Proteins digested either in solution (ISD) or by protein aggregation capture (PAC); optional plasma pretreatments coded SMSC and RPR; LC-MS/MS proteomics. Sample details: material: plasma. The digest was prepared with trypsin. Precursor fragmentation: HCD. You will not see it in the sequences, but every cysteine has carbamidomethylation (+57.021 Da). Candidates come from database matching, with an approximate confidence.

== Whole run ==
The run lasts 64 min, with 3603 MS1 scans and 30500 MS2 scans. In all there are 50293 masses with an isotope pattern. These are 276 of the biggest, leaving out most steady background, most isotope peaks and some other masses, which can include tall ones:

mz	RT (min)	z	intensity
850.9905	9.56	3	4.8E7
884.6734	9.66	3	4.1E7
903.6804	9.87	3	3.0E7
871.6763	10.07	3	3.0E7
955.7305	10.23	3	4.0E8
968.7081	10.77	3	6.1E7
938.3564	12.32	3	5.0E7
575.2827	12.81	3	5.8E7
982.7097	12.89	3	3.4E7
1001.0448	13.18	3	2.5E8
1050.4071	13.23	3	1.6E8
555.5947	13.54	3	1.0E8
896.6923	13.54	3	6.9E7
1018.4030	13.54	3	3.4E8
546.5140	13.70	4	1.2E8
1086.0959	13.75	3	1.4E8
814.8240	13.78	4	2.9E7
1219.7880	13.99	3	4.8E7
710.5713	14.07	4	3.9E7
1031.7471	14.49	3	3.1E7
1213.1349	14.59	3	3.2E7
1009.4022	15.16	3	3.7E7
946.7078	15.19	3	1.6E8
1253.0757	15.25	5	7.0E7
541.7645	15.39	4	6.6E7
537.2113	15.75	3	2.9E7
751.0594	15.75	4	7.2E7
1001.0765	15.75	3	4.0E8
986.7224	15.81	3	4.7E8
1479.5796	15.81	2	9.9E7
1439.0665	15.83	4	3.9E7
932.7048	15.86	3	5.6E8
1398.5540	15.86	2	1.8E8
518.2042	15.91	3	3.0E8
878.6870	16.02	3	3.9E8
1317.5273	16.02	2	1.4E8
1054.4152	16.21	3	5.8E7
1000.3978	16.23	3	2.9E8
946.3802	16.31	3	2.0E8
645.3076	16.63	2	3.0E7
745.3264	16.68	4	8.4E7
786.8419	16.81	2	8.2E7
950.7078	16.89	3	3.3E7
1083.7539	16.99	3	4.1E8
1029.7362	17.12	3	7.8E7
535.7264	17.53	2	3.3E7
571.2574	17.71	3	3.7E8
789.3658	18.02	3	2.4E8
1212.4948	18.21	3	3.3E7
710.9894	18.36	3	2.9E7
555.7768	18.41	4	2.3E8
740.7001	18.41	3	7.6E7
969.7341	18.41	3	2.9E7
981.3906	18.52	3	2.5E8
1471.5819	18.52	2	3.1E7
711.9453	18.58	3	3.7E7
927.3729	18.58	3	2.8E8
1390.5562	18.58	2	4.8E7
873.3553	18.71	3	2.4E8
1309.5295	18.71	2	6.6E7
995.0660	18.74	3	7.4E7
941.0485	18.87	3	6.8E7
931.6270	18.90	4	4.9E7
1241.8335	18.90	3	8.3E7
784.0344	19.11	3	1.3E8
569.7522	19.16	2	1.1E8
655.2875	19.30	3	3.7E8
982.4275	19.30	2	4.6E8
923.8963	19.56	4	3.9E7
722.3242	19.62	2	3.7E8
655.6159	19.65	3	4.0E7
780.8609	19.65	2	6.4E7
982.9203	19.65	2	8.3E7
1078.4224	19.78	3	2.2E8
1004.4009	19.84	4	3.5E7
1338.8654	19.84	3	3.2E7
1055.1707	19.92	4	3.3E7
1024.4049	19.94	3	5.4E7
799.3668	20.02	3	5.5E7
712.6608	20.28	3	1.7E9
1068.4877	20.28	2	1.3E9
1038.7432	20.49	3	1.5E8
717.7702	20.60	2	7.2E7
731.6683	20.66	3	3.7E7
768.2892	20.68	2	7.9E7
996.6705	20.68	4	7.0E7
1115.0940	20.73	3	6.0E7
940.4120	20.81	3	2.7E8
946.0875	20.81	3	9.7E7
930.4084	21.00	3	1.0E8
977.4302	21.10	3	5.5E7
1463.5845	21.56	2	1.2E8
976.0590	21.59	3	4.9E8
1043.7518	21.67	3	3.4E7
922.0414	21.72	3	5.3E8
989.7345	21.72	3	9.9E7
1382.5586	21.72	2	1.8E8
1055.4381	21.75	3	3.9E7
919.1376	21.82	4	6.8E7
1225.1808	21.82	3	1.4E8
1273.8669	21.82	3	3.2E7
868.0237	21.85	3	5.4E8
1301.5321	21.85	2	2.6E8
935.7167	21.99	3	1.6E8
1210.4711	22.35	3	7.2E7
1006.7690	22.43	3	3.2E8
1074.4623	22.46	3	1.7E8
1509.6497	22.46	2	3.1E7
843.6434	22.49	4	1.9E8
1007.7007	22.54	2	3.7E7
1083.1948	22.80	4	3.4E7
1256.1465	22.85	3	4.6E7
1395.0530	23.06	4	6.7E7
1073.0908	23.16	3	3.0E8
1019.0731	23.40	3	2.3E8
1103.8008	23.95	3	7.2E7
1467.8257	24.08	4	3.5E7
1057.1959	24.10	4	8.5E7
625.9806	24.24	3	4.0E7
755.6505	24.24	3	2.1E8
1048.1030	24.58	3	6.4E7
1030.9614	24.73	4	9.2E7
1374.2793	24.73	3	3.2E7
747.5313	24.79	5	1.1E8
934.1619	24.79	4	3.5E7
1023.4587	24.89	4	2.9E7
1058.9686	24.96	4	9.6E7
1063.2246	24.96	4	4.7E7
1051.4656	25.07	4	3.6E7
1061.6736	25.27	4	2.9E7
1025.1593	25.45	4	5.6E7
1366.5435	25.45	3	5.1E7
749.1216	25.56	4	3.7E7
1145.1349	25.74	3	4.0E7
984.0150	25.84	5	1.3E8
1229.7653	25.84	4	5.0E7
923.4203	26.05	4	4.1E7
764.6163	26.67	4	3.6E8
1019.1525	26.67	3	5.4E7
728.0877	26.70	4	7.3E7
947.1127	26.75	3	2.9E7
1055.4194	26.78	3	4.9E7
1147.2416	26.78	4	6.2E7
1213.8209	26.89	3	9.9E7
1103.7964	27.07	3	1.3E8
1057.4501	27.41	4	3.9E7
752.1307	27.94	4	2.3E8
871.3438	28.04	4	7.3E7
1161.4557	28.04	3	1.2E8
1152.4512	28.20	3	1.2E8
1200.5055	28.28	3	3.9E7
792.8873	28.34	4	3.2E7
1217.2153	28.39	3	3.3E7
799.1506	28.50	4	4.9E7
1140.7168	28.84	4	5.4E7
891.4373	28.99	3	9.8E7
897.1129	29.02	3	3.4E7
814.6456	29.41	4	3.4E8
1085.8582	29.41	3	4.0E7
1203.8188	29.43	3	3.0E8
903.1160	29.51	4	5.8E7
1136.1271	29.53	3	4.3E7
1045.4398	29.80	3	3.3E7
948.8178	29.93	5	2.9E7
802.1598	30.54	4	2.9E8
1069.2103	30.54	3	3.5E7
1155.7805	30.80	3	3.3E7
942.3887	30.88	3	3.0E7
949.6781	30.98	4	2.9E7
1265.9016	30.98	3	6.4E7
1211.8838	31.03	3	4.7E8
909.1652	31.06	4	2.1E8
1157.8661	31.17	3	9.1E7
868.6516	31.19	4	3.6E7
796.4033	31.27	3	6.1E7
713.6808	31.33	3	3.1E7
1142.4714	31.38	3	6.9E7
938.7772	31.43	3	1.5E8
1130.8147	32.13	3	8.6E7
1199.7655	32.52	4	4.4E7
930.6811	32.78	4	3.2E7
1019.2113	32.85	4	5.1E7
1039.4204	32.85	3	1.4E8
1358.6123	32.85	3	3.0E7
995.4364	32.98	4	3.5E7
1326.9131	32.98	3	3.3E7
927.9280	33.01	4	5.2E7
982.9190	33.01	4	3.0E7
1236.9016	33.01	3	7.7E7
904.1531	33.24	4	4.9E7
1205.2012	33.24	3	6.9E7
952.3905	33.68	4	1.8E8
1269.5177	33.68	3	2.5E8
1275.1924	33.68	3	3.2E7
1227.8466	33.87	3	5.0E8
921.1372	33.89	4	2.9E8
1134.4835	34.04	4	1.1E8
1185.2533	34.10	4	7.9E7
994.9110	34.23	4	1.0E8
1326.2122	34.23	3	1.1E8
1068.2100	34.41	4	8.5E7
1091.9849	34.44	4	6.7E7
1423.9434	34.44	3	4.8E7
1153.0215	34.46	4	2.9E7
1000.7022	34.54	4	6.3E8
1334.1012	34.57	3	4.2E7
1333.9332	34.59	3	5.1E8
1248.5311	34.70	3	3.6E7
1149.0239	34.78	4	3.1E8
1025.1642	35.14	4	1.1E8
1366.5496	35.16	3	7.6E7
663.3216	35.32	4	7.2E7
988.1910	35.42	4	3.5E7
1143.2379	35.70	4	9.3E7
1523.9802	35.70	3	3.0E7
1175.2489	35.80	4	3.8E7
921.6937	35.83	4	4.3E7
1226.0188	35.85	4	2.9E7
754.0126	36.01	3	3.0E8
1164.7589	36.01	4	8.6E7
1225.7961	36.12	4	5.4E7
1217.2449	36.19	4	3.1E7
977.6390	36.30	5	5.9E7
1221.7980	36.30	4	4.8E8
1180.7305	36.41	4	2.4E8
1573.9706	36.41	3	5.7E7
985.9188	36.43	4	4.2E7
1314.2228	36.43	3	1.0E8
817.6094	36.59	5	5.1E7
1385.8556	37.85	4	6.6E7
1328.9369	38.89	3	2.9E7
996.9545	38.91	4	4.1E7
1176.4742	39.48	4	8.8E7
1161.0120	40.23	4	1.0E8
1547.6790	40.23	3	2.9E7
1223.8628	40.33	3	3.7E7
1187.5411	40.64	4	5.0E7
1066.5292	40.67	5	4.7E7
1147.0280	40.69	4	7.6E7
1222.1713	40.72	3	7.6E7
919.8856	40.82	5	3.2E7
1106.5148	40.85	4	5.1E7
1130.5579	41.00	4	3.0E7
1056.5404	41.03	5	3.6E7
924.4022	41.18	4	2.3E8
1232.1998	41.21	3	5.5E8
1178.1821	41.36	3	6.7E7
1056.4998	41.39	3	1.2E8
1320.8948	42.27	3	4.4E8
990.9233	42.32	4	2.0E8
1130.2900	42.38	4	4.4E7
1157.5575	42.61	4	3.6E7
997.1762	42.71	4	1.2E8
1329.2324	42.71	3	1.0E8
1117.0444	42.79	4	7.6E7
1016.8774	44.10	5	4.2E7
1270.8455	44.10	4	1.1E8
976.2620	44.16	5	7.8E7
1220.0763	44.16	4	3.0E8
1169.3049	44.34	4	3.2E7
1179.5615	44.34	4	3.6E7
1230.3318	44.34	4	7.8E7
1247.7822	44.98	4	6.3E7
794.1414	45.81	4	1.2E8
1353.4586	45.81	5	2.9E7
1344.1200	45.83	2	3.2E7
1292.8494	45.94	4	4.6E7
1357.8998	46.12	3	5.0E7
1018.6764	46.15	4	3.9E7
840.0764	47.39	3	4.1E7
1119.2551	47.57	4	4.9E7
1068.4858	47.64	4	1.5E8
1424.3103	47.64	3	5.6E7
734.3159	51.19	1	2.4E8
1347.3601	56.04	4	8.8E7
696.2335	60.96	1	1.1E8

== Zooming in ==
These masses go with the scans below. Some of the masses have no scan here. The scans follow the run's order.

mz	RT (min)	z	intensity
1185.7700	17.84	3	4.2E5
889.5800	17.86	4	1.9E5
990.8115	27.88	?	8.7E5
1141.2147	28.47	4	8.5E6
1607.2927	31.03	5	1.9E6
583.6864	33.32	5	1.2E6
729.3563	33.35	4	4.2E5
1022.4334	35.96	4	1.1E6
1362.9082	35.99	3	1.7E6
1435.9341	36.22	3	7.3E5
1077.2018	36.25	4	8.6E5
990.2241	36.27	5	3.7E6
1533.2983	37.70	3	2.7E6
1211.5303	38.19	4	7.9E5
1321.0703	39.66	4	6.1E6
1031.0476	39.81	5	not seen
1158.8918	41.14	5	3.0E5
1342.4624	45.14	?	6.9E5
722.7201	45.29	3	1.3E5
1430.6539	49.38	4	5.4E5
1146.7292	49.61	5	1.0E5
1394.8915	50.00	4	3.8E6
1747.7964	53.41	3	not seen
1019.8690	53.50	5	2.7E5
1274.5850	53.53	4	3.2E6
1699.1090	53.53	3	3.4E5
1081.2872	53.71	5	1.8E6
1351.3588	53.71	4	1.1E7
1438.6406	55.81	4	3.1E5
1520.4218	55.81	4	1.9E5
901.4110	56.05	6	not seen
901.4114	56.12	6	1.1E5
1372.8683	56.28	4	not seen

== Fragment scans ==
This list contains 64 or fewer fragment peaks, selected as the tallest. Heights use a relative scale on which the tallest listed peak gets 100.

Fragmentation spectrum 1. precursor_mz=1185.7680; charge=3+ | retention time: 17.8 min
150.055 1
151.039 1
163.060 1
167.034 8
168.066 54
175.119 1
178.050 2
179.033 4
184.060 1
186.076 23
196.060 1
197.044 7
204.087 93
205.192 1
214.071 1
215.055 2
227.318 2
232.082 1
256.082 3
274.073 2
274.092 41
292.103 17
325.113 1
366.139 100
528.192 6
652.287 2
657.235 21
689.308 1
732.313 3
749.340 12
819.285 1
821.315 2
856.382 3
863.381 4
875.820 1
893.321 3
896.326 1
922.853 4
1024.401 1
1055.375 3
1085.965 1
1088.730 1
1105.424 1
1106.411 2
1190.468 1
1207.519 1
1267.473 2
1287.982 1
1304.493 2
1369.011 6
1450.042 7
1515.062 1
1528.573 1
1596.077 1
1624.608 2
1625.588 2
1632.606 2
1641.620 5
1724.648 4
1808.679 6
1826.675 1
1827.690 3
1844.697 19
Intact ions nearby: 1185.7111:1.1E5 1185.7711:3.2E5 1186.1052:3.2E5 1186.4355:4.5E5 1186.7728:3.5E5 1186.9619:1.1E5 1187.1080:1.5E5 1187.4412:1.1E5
Assignments: y1 (175.119) | y5 (652.287) | y6 (749.340) | y7 (863.381) | y10 (1207.519) | y6-NH3 (732.313) | HexNAc-2H2O (168.066) | HexNAc-H2O (186.076) | HexNAc (204.087) | NeuAc-H2O (274.092) | NeuAc (292.103) | HexHexNAc (366.139) | Hex2HexNAc (528.192) | HexHexNAcNeuAc (657.235) | Y0++ (821.315) | Y1++ (922.853) | Y2++ (1024.401) | Y3++ (1105.424) | Y5++ (1267.473) | Y0 (1641.620) | Y1 (1844.697)
Putative IDs: {"N[+1913.6770]CCNTENPPGCYR": "90%"}

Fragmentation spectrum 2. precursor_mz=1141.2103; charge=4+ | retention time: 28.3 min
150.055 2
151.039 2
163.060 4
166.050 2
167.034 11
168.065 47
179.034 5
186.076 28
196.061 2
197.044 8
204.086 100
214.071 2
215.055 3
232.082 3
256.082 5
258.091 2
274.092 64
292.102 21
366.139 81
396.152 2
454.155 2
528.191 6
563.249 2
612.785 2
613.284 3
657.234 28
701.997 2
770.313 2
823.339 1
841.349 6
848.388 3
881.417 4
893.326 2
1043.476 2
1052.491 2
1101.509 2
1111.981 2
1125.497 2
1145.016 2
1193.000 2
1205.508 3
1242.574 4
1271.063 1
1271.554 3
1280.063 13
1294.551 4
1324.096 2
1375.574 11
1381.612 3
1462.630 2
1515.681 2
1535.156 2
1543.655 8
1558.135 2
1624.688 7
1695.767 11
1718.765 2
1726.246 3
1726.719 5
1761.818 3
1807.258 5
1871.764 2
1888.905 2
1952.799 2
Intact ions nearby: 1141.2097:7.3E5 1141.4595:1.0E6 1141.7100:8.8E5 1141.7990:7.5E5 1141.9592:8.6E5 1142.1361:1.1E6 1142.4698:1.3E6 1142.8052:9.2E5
Assignments: none
Putative IDs: unknown

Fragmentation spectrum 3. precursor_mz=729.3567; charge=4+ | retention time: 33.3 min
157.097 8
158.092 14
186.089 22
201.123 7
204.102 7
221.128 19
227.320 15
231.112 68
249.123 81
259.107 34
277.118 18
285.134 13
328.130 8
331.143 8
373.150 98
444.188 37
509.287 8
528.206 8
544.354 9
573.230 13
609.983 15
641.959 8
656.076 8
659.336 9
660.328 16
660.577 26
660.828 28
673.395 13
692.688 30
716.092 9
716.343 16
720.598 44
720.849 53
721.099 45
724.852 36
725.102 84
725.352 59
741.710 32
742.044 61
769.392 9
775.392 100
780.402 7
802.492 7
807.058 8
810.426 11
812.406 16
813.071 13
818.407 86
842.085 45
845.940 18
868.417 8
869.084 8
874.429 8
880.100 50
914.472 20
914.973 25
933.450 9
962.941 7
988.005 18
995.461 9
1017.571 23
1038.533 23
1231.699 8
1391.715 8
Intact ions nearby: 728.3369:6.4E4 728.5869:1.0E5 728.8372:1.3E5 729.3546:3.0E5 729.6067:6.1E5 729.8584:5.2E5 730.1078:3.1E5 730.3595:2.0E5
Assignments: y4 (544.354) | y5 (673.395) | y8 (1017.571) | y8++ (509.287) | y10 (1231.699) | y13++ (810.426) | y14++ (845.940) | y15++ (914.472) | y15+++ (609.983) | y16++ (988.005) | y17++ (1038.533) | y17+++ (692.688) | y18+++ (741.710) | y19+++ (775.392) | y20+++ (818.407) | y21+++ (842.085) | y22+++ (880.100) | y22++++ (660.328) | b2 (277.118) | b2-H2O (259.107) | b3-H2O (373.150) | b4-H2O (444.188) | b5-H2O (573.230) | a2 (249.123) | parent-H2O++++ (724.852) | parent-NH3++++ (725.102) | internal-NA-CO (158.092) | internal-NA (186.089) | internal-LS (201.123) | internal-FH (285.134) | y22++++ 13C (660.577) | y22++++ 13C2 (660.828) | parent-NH3++++ 13C (725.352) | y18+++ 13C (742.044) | y15++ 13C (914.973)
Putative IDs: {"EFNAETFTFHADICTLSEKERQIK": "99%"}

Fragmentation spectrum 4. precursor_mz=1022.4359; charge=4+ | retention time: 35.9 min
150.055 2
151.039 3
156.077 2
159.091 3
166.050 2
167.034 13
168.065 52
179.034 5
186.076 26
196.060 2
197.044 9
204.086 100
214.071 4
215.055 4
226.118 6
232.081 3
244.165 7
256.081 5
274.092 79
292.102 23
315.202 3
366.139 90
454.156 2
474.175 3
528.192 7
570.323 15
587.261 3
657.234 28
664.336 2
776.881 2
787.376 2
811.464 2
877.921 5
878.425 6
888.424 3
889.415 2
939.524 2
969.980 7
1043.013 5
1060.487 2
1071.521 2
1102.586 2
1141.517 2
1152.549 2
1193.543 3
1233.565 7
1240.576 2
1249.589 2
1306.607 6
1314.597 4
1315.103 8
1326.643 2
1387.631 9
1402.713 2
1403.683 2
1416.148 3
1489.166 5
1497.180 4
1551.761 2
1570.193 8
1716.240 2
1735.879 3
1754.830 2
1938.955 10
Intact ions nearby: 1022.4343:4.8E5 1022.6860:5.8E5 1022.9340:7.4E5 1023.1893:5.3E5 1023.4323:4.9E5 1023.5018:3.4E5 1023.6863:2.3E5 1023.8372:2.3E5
Assignments: y1 (156.077) | y4 (474.175) | y5 (587.261) | y7 (787.376) | y8 (888.424) | y12 (1326.643) | y14 (1551.761) | HexNAc-2H2O (168.065) | HexNAc-H2O (186.076) | HexNAc (204.086) | NeuAc-H2O (274.092) | NeuAc (292.102) | HexHexNAc (366.139) | Hex2HexNAc (528.192) | HexHexNAcNeuAc (657.234) | Y1++ (969.980) | Y1+Fuc++ (1043.013) | Y2++ (1071.521) | Y3++ (1152.549) | Y4++ (1233.565) | Y5++ (1314.597) | Y0 (1735.879) | Y1 (1938.955) | internal-PQ (226.118) | Y5++ 13C (1315.103)
Putative IDs: {"ALPQPQN[+2350.8304]VTSLLGCTH": "90%"}

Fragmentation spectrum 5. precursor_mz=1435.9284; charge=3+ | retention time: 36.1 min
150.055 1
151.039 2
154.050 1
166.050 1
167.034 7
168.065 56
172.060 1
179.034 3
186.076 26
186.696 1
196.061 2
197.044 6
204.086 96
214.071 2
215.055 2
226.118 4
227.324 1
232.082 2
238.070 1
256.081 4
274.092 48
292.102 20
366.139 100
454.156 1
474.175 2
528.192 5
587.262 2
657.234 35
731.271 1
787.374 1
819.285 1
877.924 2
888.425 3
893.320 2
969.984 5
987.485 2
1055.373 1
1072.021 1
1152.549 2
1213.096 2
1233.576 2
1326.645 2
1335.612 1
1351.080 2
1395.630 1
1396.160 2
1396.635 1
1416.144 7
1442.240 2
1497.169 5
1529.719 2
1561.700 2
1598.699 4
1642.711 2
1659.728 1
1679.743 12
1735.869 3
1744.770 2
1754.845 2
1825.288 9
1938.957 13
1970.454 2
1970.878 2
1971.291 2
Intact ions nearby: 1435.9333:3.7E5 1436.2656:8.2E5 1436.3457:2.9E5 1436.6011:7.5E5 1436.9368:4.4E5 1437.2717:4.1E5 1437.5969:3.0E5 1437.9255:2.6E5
Assignments: y4 (474.175) | y5 (587.262) | y7 (787.374) | y8 (888.425) | y9 (987.485) | y12 (1326.645) | HexNAc-2H2O (168.065) | HexNAc-H2O (186.076) | HexNAc (204.086) | NeuAc-H2O (274.092) | NeuAc (292.102) | HexHexNAc (366.139) | Hex2HexNAc (528.192) | HexHexNAcNeuAc (657.234) | Y1++ (969.984) | Y3++ (1152.549) | Y4++ (1233.576) | Y0 (1735.869) | Y1 (1938.957) | internal-PQ (226.118)
Putative IDs: {"ALPQPQN[+2569.9046]VTSLLGCTH": "90%"}

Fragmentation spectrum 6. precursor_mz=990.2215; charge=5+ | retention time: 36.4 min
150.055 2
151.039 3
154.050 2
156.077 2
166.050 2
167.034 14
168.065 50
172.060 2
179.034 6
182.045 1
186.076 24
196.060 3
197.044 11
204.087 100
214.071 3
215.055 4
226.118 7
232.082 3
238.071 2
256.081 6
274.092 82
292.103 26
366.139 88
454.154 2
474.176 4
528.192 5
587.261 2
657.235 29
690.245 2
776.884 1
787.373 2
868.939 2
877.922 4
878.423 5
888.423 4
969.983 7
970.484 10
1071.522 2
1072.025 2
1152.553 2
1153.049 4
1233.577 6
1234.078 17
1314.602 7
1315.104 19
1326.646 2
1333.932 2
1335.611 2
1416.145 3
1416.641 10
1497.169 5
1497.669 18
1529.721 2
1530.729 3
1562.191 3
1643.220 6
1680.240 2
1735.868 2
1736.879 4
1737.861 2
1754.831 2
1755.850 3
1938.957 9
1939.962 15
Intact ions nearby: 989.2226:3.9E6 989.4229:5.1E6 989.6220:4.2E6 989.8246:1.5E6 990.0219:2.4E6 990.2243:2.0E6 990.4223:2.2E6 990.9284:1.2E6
Assignments: y1 (156.077) | y4 (474.176) | y5 (587.261) | y7 (787.373) | y8 (888.423) | y12 (1326.646) | HexNAc-2H2O (168.065) | HexNAc-H2O (186.076) | HexNAc (204.087) | NeuAc-H2O (274.092) | NeuAc (292.103) | HexHexNAc (366.139) | Hex2HexNAc (528.192) | HexHexNAcNeuAc (657.235) | Y1++ (969.983) | Y2++ (1071.522) | Y3++ (1152.553) | Y4++ (1233.577) | Y5++ (1314.602) | Y0 (1735.868) | Y1 (1938.957) | internal-PQ (226.118) | Y1++ 13C (970.484) | Y2++ 13C (1072.025) | Y3++ 13C (1153.049) | Y4++ 13C (1234.078) | Y5++ 13C (1315.104) | Y0 13C (1736.879) | Y1 13C (1939.962)
Putative IDs: {"ALPQPQNVTSLLGCTH plus an N-glycan near 3211 Da; its composition is open": "90%"}

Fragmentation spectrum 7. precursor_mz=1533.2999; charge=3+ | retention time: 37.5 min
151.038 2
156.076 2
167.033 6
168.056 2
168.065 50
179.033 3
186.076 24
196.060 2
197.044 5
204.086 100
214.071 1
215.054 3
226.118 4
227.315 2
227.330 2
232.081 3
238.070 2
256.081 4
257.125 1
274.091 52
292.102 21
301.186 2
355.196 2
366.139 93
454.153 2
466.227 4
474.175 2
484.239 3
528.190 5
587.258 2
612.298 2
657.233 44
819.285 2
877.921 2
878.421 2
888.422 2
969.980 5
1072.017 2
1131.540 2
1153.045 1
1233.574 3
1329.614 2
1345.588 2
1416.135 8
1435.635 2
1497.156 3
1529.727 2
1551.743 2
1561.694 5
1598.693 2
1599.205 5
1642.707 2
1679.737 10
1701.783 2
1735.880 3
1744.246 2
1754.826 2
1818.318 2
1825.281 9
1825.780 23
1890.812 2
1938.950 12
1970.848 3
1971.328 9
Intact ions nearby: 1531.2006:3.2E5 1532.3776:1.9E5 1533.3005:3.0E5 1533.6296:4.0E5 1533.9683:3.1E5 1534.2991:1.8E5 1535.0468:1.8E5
Assignments: y1 (156.076) | y2 (257.125) | y4 (474.175) | y5 (587.258) | y8 (888.422) | y14 (1551.743) | HexNAc-2H2O (168.065) | HexNAc-H2O (186.076) | HexNAc (204.086) | NeuAc-H2O (274.091) | NeuAc (292.102) | HexHexNAc (366.139) | Hex2HexNAc (528.190) | HexHexNAcNeuAc (657.233) | Y1++ (969.980) | Y4++ (1233.574) | Y0 (1735.880) | Y1 (1938.950) | internal-PQ (226.118)
Putative IDs: {"ALPQPQN[+2861.0001]VTSLLGCTH isolated at M+1": "90%"}

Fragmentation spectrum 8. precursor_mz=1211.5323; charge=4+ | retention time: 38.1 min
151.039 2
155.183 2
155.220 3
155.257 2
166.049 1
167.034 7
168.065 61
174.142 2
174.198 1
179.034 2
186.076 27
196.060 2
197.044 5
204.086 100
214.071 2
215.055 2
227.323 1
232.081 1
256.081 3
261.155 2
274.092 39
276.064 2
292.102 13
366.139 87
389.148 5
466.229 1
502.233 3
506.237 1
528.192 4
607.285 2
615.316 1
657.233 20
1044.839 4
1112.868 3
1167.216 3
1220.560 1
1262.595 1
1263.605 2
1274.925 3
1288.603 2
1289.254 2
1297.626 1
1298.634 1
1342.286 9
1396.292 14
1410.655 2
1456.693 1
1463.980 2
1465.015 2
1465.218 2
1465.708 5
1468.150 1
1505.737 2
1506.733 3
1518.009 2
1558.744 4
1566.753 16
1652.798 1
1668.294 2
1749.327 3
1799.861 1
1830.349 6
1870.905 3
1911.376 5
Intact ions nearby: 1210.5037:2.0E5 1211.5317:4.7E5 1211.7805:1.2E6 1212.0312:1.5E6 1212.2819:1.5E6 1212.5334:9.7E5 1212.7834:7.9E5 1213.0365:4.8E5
Assignments: y2 (261.155) | y4 (506.237) | y5 (607.285) | b3 (389.148) | b4 (502.233) | b5 (615.316) | b11 (1297.626) | b13 (1505.737) | b14 (1652.798) | b15 (1799.861) | b16 (1870.905) | HexNAc-2H2O (168.065) | HexNAc-H2O (186.076) | HexNAc (204.086) | NeuAc-H2O (274.092) | NeuAc (292.102) | HexHexNAc (366.139) | Hex2HexNAc (528.192) | HexHexNAcNeuAc (657.233) | Y1+++ (1044.839) | Y4+++ (1220.560) | Y0++ (1465.218) | Y1++ (1566.753) | Y2++ (1668.294) | Y3++ (1749.327) | Y4++ (1830.349) | Y5++ (1911.376) | internal-CD (276.064) | b11 13C (1298.634) | Y0++ 13C (1465.708) | b13 13C (1506.733)
Putative IDs: {"ICDLLVANNHFAHFFAPQN[+1913.6770]LTNMNK": "90%"}

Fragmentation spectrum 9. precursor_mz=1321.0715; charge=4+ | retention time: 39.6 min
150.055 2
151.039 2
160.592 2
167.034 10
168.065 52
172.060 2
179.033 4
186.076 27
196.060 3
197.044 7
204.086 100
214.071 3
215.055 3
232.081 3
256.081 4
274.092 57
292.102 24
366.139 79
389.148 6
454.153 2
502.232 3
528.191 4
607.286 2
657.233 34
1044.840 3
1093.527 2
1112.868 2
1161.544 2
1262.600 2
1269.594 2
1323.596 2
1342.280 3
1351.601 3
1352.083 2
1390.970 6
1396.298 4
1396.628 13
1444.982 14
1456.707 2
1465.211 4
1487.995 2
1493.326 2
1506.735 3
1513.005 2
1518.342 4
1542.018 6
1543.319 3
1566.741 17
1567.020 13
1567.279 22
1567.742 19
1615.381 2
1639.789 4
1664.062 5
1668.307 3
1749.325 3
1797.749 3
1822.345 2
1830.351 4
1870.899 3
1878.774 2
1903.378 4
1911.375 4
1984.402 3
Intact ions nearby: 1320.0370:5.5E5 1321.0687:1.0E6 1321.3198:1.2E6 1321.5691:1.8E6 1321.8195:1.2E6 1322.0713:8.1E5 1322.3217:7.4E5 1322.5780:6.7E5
Assignments: none
Putative IDs: unassigned

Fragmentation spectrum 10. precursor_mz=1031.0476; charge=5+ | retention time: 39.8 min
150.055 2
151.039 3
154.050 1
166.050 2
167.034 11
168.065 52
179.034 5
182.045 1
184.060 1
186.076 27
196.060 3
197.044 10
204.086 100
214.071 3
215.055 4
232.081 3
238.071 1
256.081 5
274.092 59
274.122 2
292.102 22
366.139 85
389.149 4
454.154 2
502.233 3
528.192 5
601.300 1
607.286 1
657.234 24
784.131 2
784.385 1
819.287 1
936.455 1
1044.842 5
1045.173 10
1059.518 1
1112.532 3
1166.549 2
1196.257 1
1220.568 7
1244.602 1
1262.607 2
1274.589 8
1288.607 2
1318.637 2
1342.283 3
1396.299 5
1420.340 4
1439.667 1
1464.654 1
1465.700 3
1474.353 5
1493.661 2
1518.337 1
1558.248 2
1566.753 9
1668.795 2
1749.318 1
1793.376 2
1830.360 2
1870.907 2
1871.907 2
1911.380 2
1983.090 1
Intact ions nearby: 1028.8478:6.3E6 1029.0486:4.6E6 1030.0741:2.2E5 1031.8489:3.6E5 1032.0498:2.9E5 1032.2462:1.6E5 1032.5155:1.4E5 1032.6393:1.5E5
Assignments: y5 (607.286) | y9 (1059.518) | b2 (274.122) | b3 (389.149) | b4 (502.233) | b16 (1870.907) | HexNAc-2H2O (168.065) | HexNAc-H2O (186.076) | HexNAc (204.086) | NeuAc-H2O (274.092) | NeuAc (292.102) | HexHexNAc (366.139) | Hex2HexNAc (528.192) | HexHexNAcNeuAc (657.234) | Y1+++ (1044.842) | Y3+++ (1166.549) | Y4+++ (1220.568) | Y5+++ (1274.589) | Y1++ (1566.753) | Y3++ (1749.318) | Y4++ (1830.360) | Y5++ (1911.380) | Y1+++ 13C (1045.173) | b16 13C (1871.907)
Putative IDs: {"ICDLLVANNHFAHFFAPQNLTNMNK plus an N-glycan near 2222 Da; its composition is open": "90%"}

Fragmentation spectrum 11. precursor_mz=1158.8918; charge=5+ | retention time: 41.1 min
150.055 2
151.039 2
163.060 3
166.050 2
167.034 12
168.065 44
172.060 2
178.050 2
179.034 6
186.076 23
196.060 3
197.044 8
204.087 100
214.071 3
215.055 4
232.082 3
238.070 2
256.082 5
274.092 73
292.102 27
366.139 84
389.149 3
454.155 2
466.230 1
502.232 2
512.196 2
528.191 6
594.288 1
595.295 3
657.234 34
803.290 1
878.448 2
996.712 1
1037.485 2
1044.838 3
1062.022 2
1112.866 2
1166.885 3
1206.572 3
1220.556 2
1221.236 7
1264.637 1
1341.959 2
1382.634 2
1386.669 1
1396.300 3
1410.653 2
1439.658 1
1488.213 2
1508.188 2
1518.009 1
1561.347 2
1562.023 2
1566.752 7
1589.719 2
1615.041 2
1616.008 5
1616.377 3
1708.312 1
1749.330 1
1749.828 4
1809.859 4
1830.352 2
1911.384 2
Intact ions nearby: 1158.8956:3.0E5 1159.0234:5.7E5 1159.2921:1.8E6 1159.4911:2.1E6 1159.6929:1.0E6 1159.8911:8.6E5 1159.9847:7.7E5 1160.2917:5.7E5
Assignments: none
Putative IDs: none found

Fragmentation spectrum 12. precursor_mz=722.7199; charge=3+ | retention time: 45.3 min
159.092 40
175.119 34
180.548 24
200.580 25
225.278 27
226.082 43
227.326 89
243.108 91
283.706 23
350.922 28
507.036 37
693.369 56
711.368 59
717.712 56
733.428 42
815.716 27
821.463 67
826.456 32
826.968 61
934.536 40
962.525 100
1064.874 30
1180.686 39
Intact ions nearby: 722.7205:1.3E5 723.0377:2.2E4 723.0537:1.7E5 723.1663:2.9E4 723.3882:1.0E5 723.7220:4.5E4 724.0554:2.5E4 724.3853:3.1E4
Assignments: y1 (175.119) | y6 (693.369) | y7 (821.463) | y10 (1180.686) | y13++ (733.428) | y17++ (962.525) | b2 (243.108) | b2-NH3 (226.082) | W immonium (159.092)
Putative IDs: {"NQGNTWLTAFVLKTFAQAR": "90%"}

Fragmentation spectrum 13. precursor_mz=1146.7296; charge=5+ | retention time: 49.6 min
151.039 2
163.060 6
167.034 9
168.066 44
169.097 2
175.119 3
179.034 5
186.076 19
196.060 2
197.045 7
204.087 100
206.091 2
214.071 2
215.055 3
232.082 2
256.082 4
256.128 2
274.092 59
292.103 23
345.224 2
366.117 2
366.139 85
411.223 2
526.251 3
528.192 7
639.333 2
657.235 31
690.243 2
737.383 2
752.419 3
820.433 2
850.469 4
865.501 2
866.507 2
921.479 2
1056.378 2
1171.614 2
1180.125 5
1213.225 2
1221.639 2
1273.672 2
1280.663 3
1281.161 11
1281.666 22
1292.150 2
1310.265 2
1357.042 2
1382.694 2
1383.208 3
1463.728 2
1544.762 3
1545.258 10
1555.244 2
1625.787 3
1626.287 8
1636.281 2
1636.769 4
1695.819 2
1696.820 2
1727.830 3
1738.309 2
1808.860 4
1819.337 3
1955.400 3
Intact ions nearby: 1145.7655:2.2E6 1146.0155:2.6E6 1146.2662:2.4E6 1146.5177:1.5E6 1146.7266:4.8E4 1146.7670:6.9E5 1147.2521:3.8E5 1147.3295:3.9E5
Assignments: none
Putative IDs: no confident match

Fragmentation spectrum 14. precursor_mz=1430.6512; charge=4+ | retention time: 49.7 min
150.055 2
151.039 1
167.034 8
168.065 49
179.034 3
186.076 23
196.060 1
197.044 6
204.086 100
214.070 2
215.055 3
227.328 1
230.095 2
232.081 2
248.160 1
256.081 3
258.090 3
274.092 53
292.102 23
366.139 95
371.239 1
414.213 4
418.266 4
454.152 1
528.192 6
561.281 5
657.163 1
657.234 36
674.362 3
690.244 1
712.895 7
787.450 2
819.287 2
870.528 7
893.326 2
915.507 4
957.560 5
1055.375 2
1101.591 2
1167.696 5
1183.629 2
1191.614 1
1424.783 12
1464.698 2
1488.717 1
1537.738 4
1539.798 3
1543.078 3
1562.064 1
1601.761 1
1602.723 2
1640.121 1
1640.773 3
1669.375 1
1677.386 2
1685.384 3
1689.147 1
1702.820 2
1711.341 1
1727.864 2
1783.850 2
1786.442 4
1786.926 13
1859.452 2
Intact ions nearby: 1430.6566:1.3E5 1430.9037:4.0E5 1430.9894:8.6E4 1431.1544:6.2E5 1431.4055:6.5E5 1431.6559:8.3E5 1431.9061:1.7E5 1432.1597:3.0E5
Assignments: none
Putative IDs: unidentified

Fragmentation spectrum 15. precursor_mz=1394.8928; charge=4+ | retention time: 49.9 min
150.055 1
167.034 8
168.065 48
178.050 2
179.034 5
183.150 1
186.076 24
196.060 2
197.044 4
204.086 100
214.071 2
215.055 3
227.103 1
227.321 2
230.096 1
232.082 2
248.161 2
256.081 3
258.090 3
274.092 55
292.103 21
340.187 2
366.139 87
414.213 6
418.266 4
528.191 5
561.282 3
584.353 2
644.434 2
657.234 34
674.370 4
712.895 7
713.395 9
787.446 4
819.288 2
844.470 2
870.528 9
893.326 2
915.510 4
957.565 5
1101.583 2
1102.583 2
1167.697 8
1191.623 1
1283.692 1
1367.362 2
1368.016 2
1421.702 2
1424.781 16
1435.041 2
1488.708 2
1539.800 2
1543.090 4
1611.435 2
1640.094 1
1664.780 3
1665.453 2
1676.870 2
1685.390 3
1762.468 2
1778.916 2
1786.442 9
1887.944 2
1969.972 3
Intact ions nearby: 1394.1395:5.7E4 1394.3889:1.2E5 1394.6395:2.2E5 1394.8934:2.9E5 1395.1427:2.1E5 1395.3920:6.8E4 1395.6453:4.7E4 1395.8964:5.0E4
Assignments: none
Putative IDs: no confident match

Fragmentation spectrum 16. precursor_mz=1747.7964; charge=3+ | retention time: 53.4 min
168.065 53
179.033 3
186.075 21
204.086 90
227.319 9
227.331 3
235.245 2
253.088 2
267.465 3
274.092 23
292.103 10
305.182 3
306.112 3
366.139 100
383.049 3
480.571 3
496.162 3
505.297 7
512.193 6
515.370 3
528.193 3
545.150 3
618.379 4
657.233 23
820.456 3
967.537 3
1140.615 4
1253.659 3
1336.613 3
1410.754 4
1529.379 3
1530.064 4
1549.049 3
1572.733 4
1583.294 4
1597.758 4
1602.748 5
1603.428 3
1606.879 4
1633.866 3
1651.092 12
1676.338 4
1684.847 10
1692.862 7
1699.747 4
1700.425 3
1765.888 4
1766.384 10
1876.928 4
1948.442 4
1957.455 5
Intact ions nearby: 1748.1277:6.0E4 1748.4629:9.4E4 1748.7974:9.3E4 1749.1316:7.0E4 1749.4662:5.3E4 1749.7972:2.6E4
Assignments: y3 (305.182) | y5 (505.297) | y6 (618.379) | y8 (820.456) | y9 (967.537) | y14 (1410.754) | y16 (1606.879) | HexNAc-2H2O (168.065) | HexNAc-H2O (186.075) | HexNAc (204.086) | NeuAc-H2O (274.092) | NeuAc (292.103) | HexHexNAc (366.139) | HexHexNAcFuc (512.193) | Hex2HexNAc (528.193) | HexHexNAcNeuAc (657.233) | Y1++ (1692.862) | Y1+Fuc++ (1765.888) | Y1+Fuc++ 13C (1766.384)
Putative IDs: {"QLAHQSN[+2059.7349]STNIFFSPVSIATAFAMLSLGTK": "90%"}

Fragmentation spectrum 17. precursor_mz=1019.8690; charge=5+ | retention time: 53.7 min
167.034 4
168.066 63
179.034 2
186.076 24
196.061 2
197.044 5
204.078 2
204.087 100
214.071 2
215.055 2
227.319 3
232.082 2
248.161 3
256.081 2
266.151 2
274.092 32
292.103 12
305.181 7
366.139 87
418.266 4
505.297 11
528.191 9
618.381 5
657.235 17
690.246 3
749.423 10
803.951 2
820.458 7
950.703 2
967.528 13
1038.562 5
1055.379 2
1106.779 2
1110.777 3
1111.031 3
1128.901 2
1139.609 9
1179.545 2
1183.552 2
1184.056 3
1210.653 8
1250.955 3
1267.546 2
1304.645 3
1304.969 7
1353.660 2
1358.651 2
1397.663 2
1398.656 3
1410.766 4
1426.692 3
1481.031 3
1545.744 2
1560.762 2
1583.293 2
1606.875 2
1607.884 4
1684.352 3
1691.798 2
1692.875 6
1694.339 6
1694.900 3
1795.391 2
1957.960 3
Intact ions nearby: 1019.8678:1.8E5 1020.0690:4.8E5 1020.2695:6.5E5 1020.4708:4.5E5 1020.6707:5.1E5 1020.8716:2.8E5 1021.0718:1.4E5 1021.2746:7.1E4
Assignments: y2 (248.161) | y3 (305.181) | y4 (418.266) | y5 (505.297) | y6 (618.381) | y7 (749.423) | y8 (820.458) | y9 (967.528) | y10 (1038.562) | y11 (1139.609) | y12 (1210.653) | y14 (1410.766) | y16 (1606.875) | y16++ (803.951) | HexNAc-2H2O (168.066) | HexNAc-H2O (186.076) | HexNAc (204.087) | NeuAc-H2O (274.092) | NeuAc (292.103) | HexHexNAc (366.139) | Hex2HexNAc (528.191) | HexHexNAcNeuAc (657.235) | Y1+++ (1128.901) | Y4+++ (1304.645) | Y5+++ (1358.651) | Y4+++ 13C (1304.969) | y16 13C (1607.884)
Putative IDs: {"QLAHQSN[+1913.6770]STNIFFSPVSIATAFAMLSLGTK": "90%"}

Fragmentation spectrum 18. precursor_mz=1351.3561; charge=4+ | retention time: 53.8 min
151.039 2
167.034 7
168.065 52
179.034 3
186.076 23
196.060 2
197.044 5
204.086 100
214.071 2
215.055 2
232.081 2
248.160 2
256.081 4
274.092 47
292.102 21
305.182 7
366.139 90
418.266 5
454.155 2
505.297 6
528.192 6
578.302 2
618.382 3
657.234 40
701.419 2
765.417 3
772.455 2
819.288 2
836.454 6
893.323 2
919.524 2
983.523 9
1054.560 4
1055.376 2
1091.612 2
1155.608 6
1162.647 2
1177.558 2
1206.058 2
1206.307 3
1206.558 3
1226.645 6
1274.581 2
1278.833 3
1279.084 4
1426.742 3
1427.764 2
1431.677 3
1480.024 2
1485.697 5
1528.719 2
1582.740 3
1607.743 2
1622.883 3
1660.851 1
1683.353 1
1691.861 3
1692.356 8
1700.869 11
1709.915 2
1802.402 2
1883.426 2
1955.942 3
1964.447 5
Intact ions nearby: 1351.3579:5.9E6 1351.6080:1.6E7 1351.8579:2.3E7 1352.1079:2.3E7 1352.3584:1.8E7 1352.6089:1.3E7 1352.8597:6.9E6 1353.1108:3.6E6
Assignments: y2 (248.160) | y3 (305.182) | y4 (418.266) | y5 (505.297) | y6 (618.382) | y7 (765.417) | y8 (836.454) | y9 (983.523) | y10 (1054.560) | y11 (1155.608) | y12 (1226.645) | y16 (1622.883) | y17 (1709.915) | b5 (578.302) | y7-CH4SO (701.419) | y8-CH4SO (772.455) | y9-CH4SO (919.524) | y11-CH4SO (1091.612) | y12-CH4SO (1162.647) | b11-NH3 (1177.558) | HexNAc-2H2O (168.065) | HexNAc-H2O (186.076) | HexNAc (204.086) | NeuAc-H2O (274.092) | NeuAc (292.102) | HexHexNAc (366.139) | Hex2HexNAc (528.192) | HexHexNAcNeuAc (657.234) | Y1++ (1700.869) | Y2++ (1802.402) | Y3++ (1883.426) | Y4++ (1964.447)
Putative IDs: {"QLAHQSN[+2204.7724]STNIFFSPVSIATAFAM[+15.9949]LSLGTK": "90%"}

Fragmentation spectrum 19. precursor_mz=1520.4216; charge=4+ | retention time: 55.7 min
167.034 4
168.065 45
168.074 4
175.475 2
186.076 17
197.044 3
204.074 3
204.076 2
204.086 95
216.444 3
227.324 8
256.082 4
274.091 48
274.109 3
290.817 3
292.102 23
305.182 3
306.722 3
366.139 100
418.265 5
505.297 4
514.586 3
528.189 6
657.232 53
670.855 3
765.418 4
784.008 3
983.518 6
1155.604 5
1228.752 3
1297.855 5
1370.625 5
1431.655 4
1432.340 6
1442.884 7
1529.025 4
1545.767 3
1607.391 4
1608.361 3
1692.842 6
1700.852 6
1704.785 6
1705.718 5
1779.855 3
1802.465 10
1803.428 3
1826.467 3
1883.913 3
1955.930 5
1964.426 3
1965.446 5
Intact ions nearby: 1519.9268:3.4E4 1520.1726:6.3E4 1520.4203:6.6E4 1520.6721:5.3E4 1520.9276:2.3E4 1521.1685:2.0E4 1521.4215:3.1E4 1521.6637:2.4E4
Assignments: none
Putative IDs: unassigned

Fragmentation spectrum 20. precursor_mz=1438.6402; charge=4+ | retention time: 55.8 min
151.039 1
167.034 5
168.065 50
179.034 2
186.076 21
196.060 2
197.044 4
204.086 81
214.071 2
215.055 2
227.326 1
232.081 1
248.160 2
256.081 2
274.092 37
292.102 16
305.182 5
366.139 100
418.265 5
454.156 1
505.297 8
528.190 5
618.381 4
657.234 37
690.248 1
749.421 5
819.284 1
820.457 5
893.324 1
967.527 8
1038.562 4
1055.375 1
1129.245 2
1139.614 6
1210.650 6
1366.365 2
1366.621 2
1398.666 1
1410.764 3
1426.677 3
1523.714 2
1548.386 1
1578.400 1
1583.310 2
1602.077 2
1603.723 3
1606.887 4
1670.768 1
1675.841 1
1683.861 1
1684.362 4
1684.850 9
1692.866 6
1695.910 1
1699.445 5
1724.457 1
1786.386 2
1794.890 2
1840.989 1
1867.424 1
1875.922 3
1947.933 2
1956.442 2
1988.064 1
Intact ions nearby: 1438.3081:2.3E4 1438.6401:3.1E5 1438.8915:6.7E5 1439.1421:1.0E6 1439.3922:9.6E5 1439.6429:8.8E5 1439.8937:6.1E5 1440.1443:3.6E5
Assignments: y2 (248.160) | y3 (305.182) | y4 (418.265) | y5 (505.297) | y6 (618.381) | y7 (749.421) | y8 (820.457) | y9 (967.527) | y10 (1038.562) | y11 (1139.614) | y12 (1210.650) | y14 (1410.764) | y16 (1606.887) | y18 (1840.989) | y19 (1988.064) | HexNAc-2H2O (168.065) | HexNAc-H2O (186.076) | HexNAc (204.086) | NeuAc-H2O (274.092) | NeuAc (292.102) | HexHexNAc (366.139) | Hex2HexNAc (528.190) | HexHexNAcNeuAc (657.234) | Y1++ (1692.866) | Y4++ (1956.442)
Putative IDs: {"QLAHQSN[+2569.9046]STNIFFSPVSIATAFAMLSLGTK": "90%"}

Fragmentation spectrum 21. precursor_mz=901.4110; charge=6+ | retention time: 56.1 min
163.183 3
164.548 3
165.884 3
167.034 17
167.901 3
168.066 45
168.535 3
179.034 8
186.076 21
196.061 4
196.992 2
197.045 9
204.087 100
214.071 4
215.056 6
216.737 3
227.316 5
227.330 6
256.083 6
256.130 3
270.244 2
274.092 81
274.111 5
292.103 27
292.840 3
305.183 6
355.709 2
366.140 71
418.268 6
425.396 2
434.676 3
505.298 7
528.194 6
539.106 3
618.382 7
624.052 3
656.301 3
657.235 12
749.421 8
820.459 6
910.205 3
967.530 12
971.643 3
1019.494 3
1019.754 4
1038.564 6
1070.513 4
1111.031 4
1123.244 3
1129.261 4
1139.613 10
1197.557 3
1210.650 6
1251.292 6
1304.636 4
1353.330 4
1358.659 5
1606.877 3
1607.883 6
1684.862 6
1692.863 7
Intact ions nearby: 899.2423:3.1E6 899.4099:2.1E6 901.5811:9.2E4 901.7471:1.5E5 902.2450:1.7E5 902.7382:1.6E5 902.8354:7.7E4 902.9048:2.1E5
Assignments: y3 (305.183) | y4 (418.268) | y5 (505.298) | y6 (618.382) | y7 (749.421) | y8 (820.459) | y9 (967.530) | y10 (1038.564) | y11 (1139.613) | y12 (1210.650) | y16 (1606.877) | HexNAc-2H2O (168.066) | HexNAc-H2O (186.076) | HexNAc (204.087) | NeuAc-H2O (274.092) | NeuAc (292.103) | HexHexNAc (366.140) | Hex2HexNAc (528.194) | HexHexNAcNeuAc (657.235) | Y4+++ (1304.636) | Y5+++ (1358.659) | Y1++ (1692.863) | y16 13C (1607.883)
Putative IDs: {"QLAHQSNSTNIFFSPVSIATAFAMLSLGTK with an N-glycan of about 2222 Da, composition not settled": "90%"}

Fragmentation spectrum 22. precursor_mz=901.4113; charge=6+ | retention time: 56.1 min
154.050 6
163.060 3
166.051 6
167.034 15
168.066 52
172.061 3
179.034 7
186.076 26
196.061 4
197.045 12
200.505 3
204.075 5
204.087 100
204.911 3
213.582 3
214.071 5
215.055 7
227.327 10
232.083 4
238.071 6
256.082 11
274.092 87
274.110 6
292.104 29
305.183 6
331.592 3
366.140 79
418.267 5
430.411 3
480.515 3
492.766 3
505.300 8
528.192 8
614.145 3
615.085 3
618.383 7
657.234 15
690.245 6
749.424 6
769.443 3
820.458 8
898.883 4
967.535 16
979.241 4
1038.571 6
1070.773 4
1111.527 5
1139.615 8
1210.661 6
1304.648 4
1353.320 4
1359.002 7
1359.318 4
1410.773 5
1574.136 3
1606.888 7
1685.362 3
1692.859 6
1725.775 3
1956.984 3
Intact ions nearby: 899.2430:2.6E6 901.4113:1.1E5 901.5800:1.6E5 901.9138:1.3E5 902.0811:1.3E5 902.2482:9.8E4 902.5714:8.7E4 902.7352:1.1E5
Assignments: y3 (305.183) | y4 (418.267) | y5 (505.300) | y6 (618.383) | y7 (749.424) | y8 (820.458) | y9 (967.535) | y10 (1038.571) | y11 (1139.615) | y12 (1210.661) | y14 (1410.773) | y16 (1606.888) | HexNAc-2H2O (168.066) | HexNAc-H2O (186.076) | HexNAc (204.087) | NeuAc-H2O (274.092) | NeuAc (292.104) | HexHexNAc (366.140) | Hex2HexNAc (528.192) | HexHexNAcNeuAc (657.234) | Y4+++ (1304.648) | Y1++ (1692.859)
Putative IDs: {"QLAHQSNSTNIFFSPVSIATAFAMLSLGTK with an N-glycan of about 2222 Da, composition not settled": "90%"}

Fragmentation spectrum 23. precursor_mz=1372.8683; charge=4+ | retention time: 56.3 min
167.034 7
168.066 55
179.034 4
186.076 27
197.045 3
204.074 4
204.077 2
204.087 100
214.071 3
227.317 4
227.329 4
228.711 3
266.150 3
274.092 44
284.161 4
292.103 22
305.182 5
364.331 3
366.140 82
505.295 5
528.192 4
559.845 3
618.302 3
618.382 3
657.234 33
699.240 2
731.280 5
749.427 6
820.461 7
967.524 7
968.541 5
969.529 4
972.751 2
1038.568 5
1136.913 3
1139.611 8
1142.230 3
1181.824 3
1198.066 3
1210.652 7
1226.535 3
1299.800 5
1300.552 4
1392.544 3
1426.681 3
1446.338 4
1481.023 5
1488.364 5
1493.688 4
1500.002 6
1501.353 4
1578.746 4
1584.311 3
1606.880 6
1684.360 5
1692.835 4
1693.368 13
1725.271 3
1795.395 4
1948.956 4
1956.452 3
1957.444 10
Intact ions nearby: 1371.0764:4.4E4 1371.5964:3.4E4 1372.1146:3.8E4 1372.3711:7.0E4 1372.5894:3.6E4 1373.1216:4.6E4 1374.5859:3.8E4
Assignments: none
Putative IDs: not identified

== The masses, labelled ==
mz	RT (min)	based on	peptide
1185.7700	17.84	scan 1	N[+1913.6770]CCNTENPPGCYR
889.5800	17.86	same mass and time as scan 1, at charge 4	N[+1913.6770]CCNTENPPGCYR
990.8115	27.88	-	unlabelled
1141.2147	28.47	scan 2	unlabelled
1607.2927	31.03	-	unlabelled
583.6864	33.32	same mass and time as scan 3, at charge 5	EFNAETFTFHADICTLSEKERQIK
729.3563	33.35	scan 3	EFNAETFTFHADICTLSEKERQIK
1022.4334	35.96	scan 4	ALPQPQN[+2350.8304]VTSLLGCTH
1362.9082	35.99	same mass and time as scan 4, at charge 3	ALPQPQN[+2350.8304]VTSLLGCTH
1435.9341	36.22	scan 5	ALPQPQN[+2569.9046]VTSLLGCTH
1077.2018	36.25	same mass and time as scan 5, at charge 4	ALPQPQN[+2569.9046]VTSLLGCTH
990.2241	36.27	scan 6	ALPQPQNVTSLLGCTH, glycosylated (about 3211 Da of glycan, composition uncertain)
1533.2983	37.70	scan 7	ALPQPQN[+2861.0001]VTSLLGCTH isolated at M+1
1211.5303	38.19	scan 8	ICDLLVANNHFAHFFAPQN[+1913.6770]LTNMNK
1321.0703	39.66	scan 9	unlabelled
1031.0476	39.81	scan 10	ICDLLVANNHFAHFFAPQNLTNMNK with an N-glycan of about 2222 Da, composition not settled
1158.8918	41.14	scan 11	unlabelled
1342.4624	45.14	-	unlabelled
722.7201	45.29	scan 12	NQGNTWLTAFVLKTFAQAR
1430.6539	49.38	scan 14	unlabelled
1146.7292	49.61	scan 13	unlabelled
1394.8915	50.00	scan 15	unlabelled
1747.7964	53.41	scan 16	QLAHQSN[+2059.7349]STNIFFSPVSIATAFAMLSLGTK
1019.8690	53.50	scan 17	QLAHQSN[+1913.6770]STNIFFSPVSIATAFAMLSLGTK
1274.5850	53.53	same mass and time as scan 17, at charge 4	QLAHQSN[+1913.6770]STNIFFSPVSIATAFAMLSLGTK
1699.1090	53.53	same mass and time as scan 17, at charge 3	QLAHQSN[+1913.6770]STNIFFSPVSIATAFAMLSLGTK
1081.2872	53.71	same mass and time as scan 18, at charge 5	QLAHQSN[+2204.7724]STNIFFSPVSIATAFAM[+15.9949]LSLGTK
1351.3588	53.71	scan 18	QLAHQSN[+2204.7724]STNIFFSPVSIATAFAM[+15.9949]LSLGTK
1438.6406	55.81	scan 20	QLAHQSN[+2569.9046]STNIFFSPVSIATAFAMLSLGTK
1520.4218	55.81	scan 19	unlabelled
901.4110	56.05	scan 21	QLAHQSNSTNIFFSPVSIATAFAMLSLGTK with an N-glycan of about 2222 Da, composition not settled
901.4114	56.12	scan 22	QLAHQSNSTNIFFSPVSIATAFAMLSLGTK carrying about 2222 Da of N-glycan of unsettled composition
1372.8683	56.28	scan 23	unlabelled